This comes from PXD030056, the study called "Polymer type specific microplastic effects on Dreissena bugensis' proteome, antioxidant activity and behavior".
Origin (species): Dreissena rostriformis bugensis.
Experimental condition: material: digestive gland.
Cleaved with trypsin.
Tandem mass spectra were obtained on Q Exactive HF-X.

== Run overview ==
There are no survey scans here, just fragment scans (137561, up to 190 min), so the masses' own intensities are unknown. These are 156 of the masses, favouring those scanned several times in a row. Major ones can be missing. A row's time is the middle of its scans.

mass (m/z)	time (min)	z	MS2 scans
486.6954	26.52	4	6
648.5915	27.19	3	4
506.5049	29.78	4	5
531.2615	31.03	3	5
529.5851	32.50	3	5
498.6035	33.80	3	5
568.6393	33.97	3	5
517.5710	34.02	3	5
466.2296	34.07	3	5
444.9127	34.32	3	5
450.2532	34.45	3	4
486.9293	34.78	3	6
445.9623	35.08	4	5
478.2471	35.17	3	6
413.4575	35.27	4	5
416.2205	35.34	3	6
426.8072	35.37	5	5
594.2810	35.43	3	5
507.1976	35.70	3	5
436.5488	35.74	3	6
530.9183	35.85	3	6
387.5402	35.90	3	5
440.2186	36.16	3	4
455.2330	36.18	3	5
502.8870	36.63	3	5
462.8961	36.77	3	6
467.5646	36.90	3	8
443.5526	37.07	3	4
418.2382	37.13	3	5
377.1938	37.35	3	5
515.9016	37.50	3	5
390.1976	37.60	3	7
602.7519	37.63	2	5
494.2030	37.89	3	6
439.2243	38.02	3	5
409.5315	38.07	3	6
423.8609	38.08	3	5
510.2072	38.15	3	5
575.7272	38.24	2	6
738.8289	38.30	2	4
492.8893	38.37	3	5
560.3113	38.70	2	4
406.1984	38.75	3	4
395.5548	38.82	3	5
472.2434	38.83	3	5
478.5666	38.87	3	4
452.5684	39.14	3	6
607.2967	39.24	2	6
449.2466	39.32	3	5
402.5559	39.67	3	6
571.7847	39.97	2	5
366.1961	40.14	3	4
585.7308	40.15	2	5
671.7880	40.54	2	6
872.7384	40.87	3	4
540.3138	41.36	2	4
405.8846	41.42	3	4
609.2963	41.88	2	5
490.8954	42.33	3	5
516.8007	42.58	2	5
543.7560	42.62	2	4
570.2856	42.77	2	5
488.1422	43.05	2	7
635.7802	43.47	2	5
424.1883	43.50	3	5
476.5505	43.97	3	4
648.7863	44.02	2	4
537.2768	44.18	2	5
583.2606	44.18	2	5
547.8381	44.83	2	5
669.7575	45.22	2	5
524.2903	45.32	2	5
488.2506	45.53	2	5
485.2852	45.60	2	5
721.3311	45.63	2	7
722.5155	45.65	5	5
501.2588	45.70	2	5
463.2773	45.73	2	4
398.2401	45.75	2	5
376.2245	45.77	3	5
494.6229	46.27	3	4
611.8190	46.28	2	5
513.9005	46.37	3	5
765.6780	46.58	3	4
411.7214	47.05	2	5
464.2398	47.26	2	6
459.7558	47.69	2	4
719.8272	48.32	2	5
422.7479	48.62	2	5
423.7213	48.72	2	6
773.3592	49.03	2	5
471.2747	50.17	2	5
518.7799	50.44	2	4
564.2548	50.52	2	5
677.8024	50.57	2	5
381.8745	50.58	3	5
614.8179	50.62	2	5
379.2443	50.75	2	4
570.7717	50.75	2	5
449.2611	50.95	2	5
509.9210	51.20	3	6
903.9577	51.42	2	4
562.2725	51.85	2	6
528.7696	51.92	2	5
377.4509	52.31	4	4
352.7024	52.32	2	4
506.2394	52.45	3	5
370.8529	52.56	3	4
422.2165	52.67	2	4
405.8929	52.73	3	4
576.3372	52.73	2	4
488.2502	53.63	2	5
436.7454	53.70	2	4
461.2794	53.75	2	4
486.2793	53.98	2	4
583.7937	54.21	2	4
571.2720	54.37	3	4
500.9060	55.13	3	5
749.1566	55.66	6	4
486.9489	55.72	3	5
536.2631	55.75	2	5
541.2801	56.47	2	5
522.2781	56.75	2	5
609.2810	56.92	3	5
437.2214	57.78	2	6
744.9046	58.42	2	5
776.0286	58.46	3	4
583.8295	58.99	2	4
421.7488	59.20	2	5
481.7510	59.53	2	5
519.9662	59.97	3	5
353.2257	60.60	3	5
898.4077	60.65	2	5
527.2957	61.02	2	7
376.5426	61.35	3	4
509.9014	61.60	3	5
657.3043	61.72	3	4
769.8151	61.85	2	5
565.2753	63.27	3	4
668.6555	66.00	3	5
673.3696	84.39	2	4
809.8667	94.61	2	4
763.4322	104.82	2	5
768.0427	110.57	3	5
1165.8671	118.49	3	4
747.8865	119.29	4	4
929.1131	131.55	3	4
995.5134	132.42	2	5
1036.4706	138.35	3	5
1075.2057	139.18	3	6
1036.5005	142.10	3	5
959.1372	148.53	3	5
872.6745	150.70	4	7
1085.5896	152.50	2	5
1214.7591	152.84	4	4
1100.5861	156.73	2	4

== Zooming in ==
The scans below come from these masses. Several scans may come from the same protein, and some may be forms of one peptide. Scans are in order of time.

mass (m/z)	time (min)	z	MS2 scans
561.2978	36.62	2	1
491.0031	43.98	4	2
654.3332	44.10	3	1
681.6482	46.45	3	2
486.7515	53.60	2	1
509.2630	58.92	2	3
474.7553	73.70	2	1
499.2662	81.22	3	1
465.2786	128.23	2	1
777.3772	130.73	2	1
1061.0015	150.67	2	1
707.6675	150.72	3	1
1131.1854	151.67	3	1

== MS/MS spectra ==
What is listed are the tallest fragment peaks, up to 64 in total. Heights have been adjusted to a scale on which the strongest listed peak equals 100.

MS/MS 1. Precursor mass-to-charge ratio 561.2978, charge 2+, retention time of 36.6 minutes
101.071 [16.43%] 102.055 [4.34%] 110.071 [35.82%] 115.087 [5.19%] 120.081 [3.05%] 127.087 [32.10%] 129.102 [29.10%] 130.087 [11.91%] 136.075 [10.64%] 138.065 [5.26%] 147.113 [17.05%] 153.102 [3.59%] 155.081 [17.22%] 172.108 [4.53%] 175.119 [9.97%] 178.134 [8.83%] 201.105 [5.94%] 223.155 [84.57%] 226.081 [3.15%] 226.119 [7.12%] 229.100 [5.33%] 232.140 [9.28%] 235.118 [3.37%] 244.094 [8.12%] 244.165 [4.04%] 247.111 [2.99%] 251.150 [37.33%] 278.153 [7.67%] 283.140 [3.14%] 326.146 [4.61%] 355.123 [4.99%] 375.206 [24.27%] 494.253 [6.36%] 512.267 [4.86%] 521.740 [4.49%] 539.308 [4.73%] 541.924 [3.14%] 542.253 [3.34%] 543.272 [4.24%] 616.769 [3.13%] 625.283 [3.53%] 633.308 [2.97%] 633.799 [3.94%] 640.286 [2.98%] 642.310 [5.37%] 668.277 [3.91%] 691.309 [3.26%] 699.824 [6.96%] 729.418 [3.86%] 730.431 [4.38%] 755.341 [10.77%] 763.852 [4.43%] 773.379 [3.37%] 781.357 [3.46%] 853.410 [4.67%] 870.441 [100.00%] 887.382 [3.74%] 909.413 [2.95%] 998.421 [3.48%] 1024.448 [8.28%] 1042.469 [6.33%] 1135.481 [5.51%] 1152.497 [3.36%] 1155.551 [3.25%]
What each peak is:
- 175.119: y1 +R
- 232.140: y2 +G
- 870.441: y8
- 251.150: b2 +HI
- 853.410: y8-NH3
- 223.155: a2
- 326.146: internal PNN
- 102.055: immonium E
- 110.071: immonium H
Interpretation: HIPNNIAEGR with an M+1 precursor
Estimated probability: 0.55

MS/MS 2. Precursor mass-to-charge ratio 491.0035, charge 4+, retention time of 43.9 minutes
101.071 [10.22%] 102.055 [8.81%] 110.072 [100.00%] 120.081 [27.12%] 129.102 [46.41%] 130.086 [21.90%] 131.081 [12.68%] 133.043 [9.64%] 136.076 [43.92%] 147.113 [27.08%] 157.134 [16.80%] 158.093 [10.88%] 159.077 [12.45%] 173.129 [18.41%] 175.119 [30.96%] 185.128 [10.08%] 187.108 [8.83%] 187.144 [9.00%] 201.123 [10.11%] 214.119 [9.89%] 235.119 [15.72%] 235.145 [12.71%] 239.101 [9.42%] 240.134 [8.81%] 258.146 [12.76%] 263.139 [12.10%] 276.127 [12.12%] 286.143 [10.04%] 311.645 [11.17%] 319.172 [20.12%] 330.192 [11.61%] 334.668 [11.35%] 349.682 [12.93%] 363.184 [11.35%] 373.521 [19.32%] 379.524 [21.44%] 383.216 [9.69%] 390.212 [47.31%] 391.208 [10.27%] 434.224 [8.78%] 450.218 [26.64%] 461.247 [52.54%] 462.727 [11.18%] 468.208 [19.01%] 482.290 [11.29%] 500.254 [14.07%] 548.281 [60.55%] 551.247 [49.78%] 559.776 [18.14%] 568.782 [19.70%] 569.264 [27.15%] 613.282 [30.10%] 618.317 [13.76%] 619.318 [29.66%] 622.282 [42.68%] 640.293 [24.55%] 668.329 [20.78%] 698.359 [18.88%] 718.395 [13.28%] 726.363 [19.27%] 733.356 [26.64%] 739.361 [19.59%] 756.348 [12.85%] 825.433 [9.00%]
What each peak is:
- 147.113: y1 +K
- 363.184: y3 +SE
- 450.218: y4 +S
- 613.282: y5 +Y
- 726.363: y6 +I
- 825.433: y7 +V
- 235.119: b2 +HP
- 568.782: b10 2+
- 379.524: b10 3+
- 618.317: b11 2+ +V
- 129.102: y1-H2O
- 130.086: y1-NH3
- 258.146: y2-H2O
- 330.192: b3-H2O
- 434.224: b8-NH3 2+
- 559.776: b10-H2O 2+
- 101.071: immonium Q
- 102.055: immonium E
- 110.072: immonium H
- 136.076: immonium Y
Interpretation: HPIHTGLQHS(+27.99)VIYSSEK
Estimated probability: 0.20
Alternatives: HPIHT(+27.99)GLQHSVIYSSEK - 0.15

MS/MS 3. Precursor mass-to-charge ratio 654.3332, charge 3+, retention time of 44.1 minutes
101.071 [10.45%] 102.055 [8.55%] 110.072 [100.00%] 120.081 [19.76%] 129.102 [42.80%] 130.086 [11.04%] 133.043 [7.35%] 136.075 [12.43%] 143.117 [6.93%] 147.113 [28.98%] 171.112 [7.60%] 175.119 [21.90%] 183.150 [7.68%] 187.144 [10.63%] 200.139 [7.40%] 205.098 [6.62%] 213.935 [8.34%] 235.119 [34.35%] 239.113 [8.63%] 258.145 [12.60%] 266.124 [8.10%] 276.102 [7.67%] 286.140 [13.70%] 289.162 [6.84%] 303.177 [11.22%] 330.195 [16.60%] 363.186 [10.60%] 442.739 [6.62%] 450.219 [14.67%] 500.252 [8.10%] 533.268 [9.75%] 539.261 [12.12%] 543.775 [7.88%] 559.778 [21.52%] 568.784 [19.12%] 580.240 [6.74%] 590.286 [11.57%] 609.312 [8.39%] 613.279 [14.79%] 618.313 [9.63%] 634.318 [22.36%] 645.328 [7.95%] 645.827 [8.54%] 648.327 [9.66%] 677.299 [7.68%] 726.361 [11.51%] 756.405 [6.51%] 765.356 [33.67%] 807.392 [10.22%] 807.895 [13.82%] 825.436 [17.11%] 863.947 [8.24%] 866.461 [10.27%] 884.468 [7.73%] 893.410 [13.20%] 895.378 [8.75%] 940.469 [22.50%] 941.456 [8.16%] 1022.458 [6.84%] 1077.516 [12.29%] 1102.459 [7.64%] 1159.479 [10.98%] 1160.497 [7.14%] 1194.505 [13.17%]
What each peak is:
- 147.113: y1 +K
- 363.186: y3 +SE
- 450.219: y4 +S
- 613.279: y5 +Y
- 726.361: y6 +I
- 825.436: y7 +V
- 940.469: y8 +S(+27.99)
- 1077.516: y9 +H
- 539.261: y9 2+
- 807.392: y14 2+
- 863.947: y15 2+ +I
- 235.119: b2 +HP
- 756.405: b7
- 884.468: b8 +Q
- 442.739: b8 2+
- 568.784: b10 2+ +HS(+27.99)
- 618.313: b11 2+ +V
- 129.102: y1-H2O
- 130.086: y1-NH3
- 258.145: y2-H2O
- 330.195: b3-H2O
- 866.461: b8-H2O
- 559.778: b10-H2O 2+
- 609.312: b11-H2O 2+
- 648.327: parent-H2O 3+
- 143.117: internal GL-CO
- 171.112: internal GL
- 239.113: internal HT
- 266.124: internal QH
- 101.071: immonium Q
- 102.055: immonium E
- 110.072: immonium H
- 136.075: immonium Y
- 807.895: y14 2+ iso1
Interpretation: HPIHTGLQHS(+27.99)VIYSSEK
Estimated probability: 0.90

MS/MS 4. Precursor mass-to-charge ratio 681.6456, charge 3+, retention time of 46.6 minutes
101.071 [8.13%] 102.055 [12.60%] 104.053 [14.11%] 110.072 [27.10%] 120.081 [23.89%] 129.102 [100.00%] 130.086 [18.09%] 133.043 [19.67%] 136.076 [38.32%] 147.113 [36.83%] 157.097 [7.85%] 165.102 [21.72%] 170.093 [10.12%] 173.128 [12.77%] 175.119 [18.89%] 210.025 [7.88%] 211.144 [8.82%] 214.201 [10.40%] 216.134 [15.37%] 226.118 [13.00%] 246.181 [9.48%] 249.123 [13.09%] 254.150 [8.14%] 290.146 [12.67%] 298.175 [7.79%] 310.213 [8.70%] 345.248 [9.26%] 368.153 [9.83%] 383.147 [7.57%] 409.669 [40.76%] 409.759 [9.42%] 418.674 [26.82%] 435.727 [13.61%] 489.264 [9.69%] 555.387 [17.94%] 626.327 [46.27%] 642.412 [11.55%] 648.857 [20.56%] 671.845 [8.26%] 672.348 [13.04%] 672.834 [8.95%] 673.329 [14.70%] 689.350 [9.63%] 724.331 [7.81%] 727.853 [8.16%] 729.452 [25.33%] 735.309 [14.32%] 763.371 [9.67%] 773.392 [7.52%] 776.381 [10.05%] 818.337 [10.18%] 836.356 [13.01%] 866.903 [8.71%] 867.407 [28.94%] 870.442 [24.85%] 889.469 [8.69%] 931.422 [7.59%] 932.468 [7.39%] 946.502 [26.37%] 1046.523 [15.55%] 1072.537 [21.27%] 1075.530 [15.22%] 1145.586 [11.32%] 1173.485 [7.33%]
What each peak is: nothing assigned
Interpretation: unidentified
Some peaks fit a peptide that may have been co-isolated: NMHHSQTMEGC(+57.02)SSPLVVK, 3+, precursor 681.31. Ions: y1 147.113, y2 246.181, y3 345.248, b3 383.147, y5 555.387, y7 729.452, y9 946.502

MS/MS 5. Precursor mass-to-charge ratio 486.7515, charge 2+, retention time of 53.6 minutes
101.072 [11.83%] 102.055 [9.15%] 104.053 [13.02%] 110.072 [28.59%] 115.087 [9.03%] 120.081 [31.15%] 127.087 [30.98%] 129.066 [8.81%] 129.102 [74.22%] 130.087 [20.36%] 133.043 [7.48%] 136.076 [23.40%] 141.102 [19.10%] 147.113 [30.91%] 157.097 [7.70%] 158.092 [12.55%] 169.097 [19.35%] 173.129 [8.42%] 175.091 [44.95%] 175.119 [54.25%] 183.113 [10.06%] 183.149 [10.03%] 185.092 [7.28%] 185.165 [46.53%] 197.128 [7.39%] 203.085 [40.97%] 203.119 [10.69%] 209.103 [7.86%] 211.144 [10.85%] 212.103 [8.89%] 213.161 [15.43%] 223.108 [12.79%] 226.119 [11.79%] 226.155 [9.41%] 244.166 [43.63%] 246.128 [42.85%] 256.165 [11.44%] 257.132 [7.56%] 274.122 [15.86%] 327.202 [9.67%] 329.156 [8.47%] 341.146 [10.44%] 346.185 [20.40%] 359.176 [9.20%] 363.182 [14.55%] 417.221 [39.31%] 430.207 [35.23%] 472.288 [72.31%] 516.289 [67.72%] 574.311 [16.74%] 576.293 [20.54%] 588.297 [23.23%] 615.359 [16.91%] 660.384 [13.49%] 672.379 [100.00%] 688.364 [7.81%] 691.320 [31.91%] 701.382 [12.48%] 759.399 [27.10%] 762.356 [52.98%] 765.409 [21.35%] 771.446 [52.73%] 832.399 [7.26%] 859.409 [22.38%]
What each peak is:
- 175.119: y1 +R
- 363.182: y3 +MG
- 576.293: y5 +NV
- 691.320: y6 +D
- 762.356: y7 +A
- 859.409: y8 +P
- 430.207: y8 2+
- 211.144: b2 +IP
- 158.092: y1-NH3
- 183.149: a2
- 104.053: immonium M
Interpretation: IPADNVMGR
Estimated probability: 0.99
Another precursor seems to contribute: AMVGVVAGGGR, 2+, precursor 487.27. Ions: b2 203.085, y4 346.185, b4 359.176, y5 417.221, y6 516.289, y7 615.359, y8 672.379, y9 771.446

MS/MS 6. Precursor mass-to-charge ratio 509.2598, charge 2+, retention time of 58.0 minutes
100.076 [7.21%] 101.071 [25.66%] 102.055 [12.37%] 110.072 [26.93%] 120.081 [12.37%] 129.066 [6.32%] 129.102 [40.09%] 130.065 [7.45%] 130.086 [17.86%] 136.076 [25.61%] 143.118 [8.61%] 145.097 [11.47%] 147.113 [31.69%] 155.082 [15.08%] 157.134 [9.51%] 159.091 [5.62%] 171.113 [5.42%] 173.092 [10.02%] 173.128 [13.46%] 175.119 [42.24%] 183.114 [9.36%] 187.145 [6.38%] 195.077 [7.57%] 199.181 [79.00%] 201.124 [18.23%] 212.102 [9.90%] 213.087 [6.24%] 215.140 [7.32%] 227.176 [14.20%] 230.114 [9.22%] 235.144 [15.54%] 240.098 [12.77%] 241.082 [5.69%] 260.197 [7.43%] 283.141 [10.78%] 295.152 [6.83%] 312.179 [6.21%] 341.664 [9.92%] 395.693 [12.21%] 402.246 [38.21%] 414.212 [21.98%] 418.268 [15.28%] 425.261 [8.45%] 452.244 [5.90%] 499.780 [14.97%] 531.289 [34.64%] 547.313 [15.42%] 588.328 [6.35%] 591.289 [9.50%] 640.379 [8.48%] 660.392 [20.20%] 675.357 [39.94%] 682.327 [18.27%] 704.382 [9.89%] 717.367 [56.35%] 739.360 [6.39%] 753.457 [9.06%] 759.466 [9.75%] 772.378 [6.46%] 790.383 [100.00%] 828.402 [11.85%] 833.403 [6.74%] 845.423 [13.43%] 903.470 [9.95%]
What each peak is:
- 175.119: y1 +R
- 402.246: y4 +GGL
- 531.289: y5 +E
- 717.367: y6 +W
- 845.423: y7 +Q
- 173.092: b2 +AT
- 828.402: y7-NH3
- 414.212: y7-H2O 2+
- 155.082: b2-H2O
- 283.141: b3-H2O
- 145.097: a2
- 101.071: immonium Q
- 102.055: immonium E
- 159.091: immonium W
Interpretation: ATQWEGGLR
Estimated probability: 0.99

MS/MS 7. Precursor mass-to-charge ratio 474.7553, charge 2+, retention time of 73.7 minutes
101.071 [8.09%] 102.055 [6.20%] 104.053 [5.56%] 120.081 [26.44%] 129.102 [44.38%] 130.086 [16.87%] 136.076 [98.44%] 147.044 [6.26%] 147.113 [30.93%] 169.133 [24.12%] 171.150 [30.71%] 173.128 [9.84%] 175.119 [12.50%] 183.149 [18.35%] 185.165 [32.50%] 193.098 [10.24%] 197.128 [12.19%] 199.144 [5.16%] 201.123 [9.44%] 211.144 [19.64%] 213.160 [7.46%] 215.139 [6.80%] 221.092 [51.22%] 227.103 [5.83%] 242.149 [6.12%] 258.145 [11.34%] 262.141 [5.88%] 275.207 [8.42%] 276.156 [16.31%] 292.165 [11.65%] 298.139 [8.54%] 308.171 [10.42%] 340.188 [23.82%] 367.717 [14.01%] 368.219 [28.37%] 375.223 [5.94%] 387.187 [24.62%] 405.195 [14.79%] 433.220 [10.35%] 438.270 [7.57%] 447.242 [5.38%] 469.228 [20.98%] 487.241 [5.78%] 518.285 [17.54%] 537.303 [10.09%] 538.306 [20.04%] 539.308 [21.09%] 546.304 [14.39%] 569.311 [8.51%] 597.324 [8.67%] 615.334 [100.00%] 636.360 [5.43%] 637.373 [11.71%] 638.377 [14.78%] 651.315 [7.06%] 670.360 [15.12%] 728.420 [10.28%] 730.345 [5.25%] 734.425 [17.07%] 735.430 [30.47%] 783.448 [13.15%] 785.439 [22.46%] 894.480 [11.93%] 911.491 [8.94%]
What each peak is:
- 147.113: y1 +K
- 276.156: y2 +E
- 405.195: y3 +E
- 518.285: y4 +L
- 615.334: y5 +P
- 308.171: y5 2+
- 728.420: y6 +L
- 785.439: y7 +G
- 221.092: b2 +YG
- 129.102: y1-H2O
- 130.086: y1-NH3
- 258.145: y2-H2O
- 387.187: y3-H2O
- 597.324: y5-H2O
- 193.098: a2
- 340.188: internal PLE
- 469.228: internal PLEE
- 102.055: immonium E
- 136.076: immonium Y
Interpretation: YGLPLEEK
Estimated probability: 0.99
Another precursor seems to contribute: VVDSLQLTMYKK, 3+, precursor 475.60. Ions: b2 199.144, y2 275.207, y3 438.270, y4 569.311, y5 670.360, y6 783.448

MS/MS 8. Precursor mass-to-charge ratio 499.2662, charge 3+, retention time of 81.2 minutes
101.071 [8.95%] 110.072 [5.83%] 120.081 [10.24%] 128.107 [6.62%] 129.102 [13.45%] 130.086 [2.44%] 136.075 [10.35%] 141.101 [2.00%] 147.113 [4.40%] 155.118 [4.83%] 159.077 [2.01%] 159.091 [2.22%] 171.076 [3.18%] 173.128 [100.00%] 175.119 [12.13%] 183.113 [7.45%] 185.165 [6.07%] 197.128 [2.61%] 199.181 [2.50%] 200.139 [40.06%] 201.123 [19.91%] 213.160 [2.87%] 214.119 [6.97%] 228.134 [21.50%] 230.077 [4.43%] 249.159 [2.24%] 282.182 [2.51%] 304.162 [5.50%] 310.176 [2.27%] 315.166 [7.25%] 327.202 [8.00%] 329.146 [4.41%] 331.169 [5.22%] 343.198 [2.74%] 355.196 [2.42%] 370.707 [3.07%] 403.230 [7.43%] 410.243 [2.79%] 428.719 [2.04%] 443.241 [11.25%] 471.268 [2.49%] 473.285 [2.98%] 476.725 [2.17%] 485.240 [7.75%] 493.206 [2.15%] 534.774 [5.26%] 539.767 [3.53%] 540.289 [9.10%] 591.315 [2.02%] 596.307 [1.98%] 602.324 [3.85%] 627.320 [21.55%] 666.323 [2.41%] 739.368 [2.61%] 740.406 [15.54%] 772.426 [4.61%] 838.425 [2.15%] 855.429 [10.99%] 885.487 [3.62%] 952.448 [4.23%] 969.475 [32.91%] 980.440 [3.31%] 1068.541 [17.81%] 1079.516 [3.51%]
What each peak is:
- 175.119: y1 +R
- 304.162: y2 +E
- 403.230: y3 +V
- 540.289: y4 +H
- 627.320: y5 +S
- 740.406: y6 +L
- 370.707: y6 2+
- 855.429: y7 +D
- 969.475: y8 +N
- 485.240: y8 2+
- 1068.541: y9 +V
- 534.774: y9 2+
- 591.315: y10 2+ +L
- 201.123: b2 +TV
- 315.166: b3 +N
- 952.448: y8-NH3
- 476.725: y8-NH3 2+
- 183.113: b2-H2O
- 410.243: b4-H2O
- 739.368: b7-NH3
- 173.128: a2
- 185.165: internal LV-CO
- 200.139: internal NL-CO
- 213.160: internal LV
- 214.119: internal VN
- 228.134: internal NL
- 230.077: internal ND
- 327.202: internal VNL
- 329.146: internal VND
- 110.072: immonium H
Interpretation: TVNLVNDLSHVER
Estimated probability: 0.99

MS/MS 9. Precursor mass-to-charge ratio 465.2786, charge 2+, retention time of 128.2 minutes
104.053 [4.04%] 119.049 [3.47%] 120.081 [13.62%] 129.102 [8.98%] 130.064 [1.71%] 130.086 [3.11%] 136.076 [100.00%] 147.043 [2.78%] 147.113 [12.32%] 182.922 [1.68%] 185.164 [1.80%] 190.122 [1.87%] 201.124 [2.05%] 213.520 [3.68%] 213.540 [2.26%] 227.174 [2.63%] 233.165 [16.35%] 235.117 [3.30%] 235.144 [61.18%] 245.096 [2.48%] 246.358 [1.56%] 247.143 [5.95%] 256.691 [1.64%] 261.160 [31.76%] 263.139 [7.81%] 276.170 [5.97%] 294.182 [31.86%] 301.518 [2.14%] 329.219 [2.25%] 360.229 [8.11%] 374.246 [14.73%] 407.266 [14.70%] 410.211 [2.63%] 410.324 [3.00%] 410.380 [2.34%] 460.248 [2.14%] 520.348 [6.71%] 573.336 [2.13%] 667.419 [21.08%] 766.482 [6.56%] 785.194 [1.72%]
What each peak is:
- 147.113: y1 +K
- 294.182: y2 +F
- 407.266: y3 +L
- 520.348: y4 +L
- 667.419: y5 +F
- 766.482: y6 +V
- 263.139: b2 +YV
- 410.211: b3 +F
- 129.102: y1-H2O
- 130.086: y1-NH3
- 276.170: y2-H2O
- 235.144: a2
- 227.174: internal LL
- 233.165: internal FL-CO
- 247.143: internal VF
- 261.160: internal FL
- 360.229: internal VFL
- 374.246: internal FLL
- 120.081: immonium F
- 136.076: immonium Y
Interpretation: YVFLLFK
Estimated probability: 0.50
Alternatives: YVFIIFK - 0.50

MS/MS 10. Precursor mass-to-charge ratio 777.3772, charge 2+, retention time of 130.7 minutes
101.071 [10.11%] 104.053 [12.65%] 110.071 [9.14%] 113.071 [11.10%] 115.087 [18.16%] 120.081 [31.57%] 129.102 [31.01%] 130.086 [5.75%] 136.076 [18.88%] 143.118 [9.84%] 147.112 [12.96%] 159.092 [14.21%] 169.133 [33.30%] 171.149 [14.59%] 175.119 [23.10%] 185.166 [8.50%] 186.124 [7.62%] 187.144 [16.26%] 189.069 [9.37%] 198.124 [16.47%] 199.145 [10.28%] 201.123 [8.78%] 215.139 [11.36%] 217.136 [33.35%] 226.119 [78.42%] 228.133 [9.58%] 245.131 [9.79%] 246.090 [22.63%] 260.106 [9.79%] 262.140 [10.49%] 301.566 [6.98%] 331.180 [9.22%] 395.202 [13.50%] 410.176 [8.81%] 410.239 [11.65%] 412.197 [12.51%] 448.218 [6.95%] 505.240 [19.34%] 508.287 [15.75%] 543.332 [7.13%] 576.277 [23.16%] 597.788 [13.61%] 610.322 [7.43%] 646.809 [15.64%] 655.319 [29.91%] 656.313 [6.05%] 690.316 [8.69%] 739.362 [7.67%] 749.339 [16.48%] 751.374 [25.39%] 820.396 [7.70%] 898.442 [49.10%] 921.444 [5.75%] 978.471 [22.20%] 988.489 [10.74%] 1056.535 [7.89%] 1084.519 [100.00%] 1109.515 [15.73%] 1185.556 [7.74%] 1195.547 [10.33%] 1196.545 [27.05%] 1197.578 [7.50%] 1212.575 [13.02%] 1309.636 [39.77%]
What each peak is:
- 175.119: y1 +R
- 395.202: y3 +GY
- 508.287: y4 +L
- 751.374: y6 +NE
- 898.442: y7 +F
- 1084.519: y8 +W
- 1212.575: y9 +Q
- 1309.636: y10 +P
- 655.319: y10 2+
- 245.131: b2 +IM
- 656.313: b5 +PQW
- 1195.547: y9-NH3
- 597.788: y9-H2O 2+
- 646.809: y10-NH3 2+
- 217.136: a2
- 198.124: internal PQ-CO
- 226.119: internal PQ
- 412.197: internal PQW
- 101.071: immonium Q
- 104.053: immonium M
- 120.081: immonium F
- 136.076: immonium Y
- 159.092: immonium W
Interpretation: IMPQWFNELGYR
Estimated probability: 0.90
Another precursor seems to contribute: GMGLSMGTMIAGWDK, 2+, precursor 777.86. Ions: y1 147.112, b2 189.069, b3 246.090, y2 262.140, y3 448.218, y4 505.240, y5 576.277, y7 820.396, y8 921.444, y9 978.471, y10 1109.515, y11 1196.545

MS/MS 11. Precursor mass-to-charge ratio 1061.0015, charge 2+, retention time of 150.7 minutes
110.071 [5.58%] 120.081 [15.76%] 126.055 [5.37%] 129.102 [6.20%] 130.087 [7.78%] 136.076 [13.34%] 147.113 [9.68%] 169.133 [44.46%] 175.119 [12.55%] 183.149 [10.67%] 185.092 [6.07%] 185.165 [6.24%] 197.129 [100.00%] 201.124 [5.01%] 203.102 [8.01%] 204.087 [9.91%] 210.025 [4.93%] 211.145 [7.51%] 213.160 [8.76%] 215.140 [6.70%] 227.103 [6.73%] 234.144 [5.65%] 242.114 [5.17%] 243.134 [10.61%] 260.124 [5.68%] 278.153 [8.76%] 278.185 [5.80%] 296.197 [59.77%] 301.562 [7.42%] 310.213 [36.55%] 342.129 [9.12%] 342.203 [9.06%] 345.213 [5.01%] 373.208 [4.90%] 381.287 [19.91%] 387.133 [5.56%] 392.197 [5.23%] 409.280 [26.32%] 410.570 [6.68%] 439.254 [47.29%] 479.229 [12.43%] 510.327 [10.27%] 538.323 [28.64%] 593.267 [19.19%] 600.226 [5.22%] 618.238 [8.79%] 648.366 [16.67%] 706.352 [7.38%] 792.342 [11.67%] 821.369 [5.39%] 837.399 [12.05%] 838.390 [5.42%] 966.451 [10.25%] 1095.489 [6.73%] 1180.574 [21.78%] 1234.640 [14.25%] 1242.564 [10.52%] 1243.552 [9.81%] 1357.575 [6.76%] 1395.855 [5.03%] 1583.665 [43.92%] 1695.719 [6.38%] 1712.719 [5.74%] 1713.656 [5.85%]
What each peak is:
- 147.113: y1 +K
- 278.153: y2 +M
- 392.197: y3 +N
- 479.229: y4 +S
- 593.267: y5 +N
- 706.352: y6 +L
- 837.399: y7 +M
- 966.451: y8 +E
- 1095.489: y9 +E
- 1242.564: y10 +F
- 1357.575: y11 +D
- 1583.665: y13 +PE
- 792.342: y13 2+
- 1712.719: y14 +E
- 197.129: b2 +VP
- 296.197: b3 +V
- 409.280: b4 +I
- 538.323: b5 +E
- 129.102: y1-H2O
- 130.087: y1-NH3
- 278.185: b3-H2O
- 169.133: a2
- 381.287: a4
- 510.327: a5
- 185.165: internal VI-CO
- 213.160: internal VI
- 215.140: internal IE-CO
- 227.103: internal EP
- 243.134: internal IE
- 310.213: internal PVI
- 342.129: internal PED
- 342.203: internal VIE
- 439.254: internal PVIE
- 618.238: internal PEDFE
- 120.081: immonium F
Interpretation: VPVIEPEDFEEMLNSNMK
Estimated probability: 0.99

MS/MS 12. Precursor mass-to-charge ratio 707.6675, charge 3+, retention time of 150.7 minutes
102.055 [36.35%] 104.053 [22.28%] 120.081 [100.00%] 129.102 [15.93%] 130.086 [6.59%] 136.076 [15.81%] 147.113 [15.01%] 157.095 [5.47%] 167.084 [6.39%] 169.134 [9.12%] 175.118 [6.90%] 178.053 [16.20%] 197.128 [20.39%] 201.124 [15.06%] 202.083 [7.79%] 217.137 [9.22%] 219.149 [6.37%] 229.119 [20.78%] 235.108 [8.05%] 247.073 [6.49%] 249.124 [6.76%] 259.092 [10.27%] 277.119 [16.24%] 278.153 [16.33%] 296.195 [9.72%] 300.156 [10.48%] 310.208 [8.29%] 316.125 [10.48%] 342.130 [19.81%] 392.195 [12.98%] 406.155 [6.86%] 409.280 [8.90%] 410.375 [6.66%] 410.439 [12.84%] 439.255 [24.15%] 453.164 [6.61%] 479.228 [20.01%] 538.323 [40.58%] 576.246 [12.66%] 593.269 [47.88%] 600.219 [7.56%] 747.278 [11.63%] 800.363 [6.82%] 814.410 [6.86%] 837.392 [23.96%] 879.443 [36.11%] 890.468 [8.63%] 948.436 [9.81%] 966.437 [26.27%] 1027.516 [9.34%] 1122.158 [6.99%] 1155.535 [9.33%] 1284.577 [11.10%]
Same neutral mass as scan 11, in a different charge state and at about the same time. Recurring here: that scan's b5, y1, y2, y3, y4, y5, y7 and y8.
What each peak is:
- 147.113: y1 +K
- 278.153: y2 +M
- 392.195: y3 +N
- 479.228: y4 +S
- 593.269: y5 +N
- 837.392: y7 +ML
- 966.437: y8 +E
- 197.128: b2 +VP
- 296.195: b3 +V
- 409.280: b4 +I
- 538.323: b5 +E
- 879.443: b8 +PED
- 129.102: y1-H2O
- 130.086: y1-NH3
- 576.246: y5-NH3
- 169.134: a2
- 202.083: internal NS
- 249.124: internal FE-CO
- 259.092: internal EE
- 277.119: internal FE
- 316.125: internal NSN
- 342.130: internal PED
- 439.255: internal PVIE
- 747.278: internal PEDFEE
- 102.055: immonium E
- 104.053: immonium M
- 120.081: immonium F
Interpretation: VPVIEPEDFEEMLNSNMK
Estimated probability: 0.99

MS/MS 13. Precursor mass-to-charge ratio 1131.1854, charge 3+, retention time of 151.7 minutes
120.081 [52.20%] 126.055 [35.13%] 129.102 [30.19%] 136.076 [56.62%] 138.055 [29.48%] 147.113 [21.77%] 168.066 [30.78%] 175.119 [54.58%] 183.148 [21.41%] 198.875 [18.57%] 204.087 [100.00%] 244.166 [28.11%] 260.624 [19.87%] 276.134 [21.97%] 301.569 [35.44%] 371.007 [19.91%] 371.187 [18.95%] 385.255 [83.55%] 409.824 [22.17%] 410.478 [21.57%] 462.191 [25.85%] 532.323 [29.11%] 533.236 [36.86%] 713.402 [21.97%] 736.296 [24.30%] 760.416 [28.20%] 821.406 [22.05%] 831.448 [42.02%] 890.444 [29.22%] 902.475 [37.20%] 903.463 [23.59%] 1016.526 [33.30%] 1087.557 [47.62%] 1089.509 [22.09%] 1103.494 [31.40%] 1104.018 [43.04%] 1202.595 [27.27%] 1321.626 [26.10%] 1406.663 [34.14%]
What each peak is:
- 175.119: y1 +R
- 385.255: y3 +PL
- 532.323: y4 +F
- 760.416: y6 +NN
- 831.448: y7 +A
- 902.475: y8 +A
- 1016.526: y9 +N
- 1087.557: y10 +A
- 1202.595: y11 +D
- 1406.663: y13 +GF
- 120.081: immonium F
- 136.076: immonium Y
Interpretation: GMYDNTVIVFTTDNGGPSN(+0.98)GFDANAANNFPLR with an M+1 precursor
Estimated probability: 0.40
Alternatives: GMYDNTVIVFTTDN(+0.98)GGPSNGFDANAANNFPLR with an M+1 precursor - 0.35; GMYDNTVIVFTTDNGGPSNGFDANAANNFPLR with an M+2 precursor - 0.10; GMYDN(+0.98)TVIVFTTDNGGPSNGFDANAANNFPLR with an M+1 precursor - 0.05

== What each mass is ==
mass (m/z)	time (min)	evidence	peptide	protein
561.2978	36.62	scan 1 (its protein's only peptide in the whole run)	HIPNNIAEGR with an M+1 precursor (uncertain)	Phosphatidylethanolamine-binding protein (A0A9D4BDR7), if the peptide is right (rests on one peptide)
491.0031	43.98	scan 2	HPIHTGLQHS(+27.99)VIYSSEK (only a guess)	Sulfatase N-terminal domain-containing protein (A0A9D4H9T5), if the peptide is right
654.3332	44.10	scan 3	HPIHTGLQHS(+27.99)VIYSSEK	Sulfatase N-terminal domain-containing protein (A0A9D4H9T5)
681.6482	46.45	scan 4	unassigned	-
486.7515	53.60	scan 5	IPADNVMGR	Eukaryotic translation initiation factor 3 subunit F (A0A9D4KHF3)
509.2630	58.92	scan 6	ATQWEGGLR	Sulfatase N-terminal domain-containing protein (A0A9D4H9T5)
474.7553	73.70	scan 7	YGLPLEEK	Sulfatase N-terminal domain-containing protein (A0A9D4H9T5)
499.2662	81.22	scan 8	TVNLVNDLSHVER	Eukaryotic translation initiation factor 3 subunit F (A0A9D4KHF3)
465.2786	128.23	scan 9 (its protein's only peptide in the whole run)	YVFLLFK (I or L uncertain)	Phosphatidylethanolamine-binding protein (A0A9D4BDR7) (rests on one peptide)
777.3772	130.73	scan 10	IMPQWFNELGYR	Sulfatase N-terminal domain-containing protein (A0A9D4H9T5)
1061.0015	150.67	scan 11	VPVIEPEDFEEMLNSNMK	Eukaryotic translation initiation factor 3 subunit F (A0A9D4KHF3)
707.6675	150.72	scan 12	VPVIEPEDFEEMLNSNMK	Eukaryotic translation initiation factor 3 subunit F (A0A9D4KHF3)
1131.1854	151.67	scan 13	GMYDNTVIVFTTDNGGPSN(+0.98)GFDANAANNFPLR with an M+1 precursor (uncertain)	Sulfatase N-terminal domain-containing protein (A0A9D4H9T5)

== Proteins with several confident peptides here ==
- Scans 3, 6, 7, 10 and 13: 5 peptides of Sulfatase N-terminal domain-containing protein (DPMN_103461, A0A9D4H9T5, Dreissena polymorpha). These scans cover residues 82-118, 268-299 and 303-311 of its 597 residues. Scan 2 may belong here too.
- Scans 5, 8, 11 and 12: 3 peptides of Eukaryotic translation initiation factor 3 subunit F (DPMN_113388, A0A9D4KHF3, Dreissena polymorpha). These scans cover residues 177-189, 213-221 and 230-247 of its 273 residues.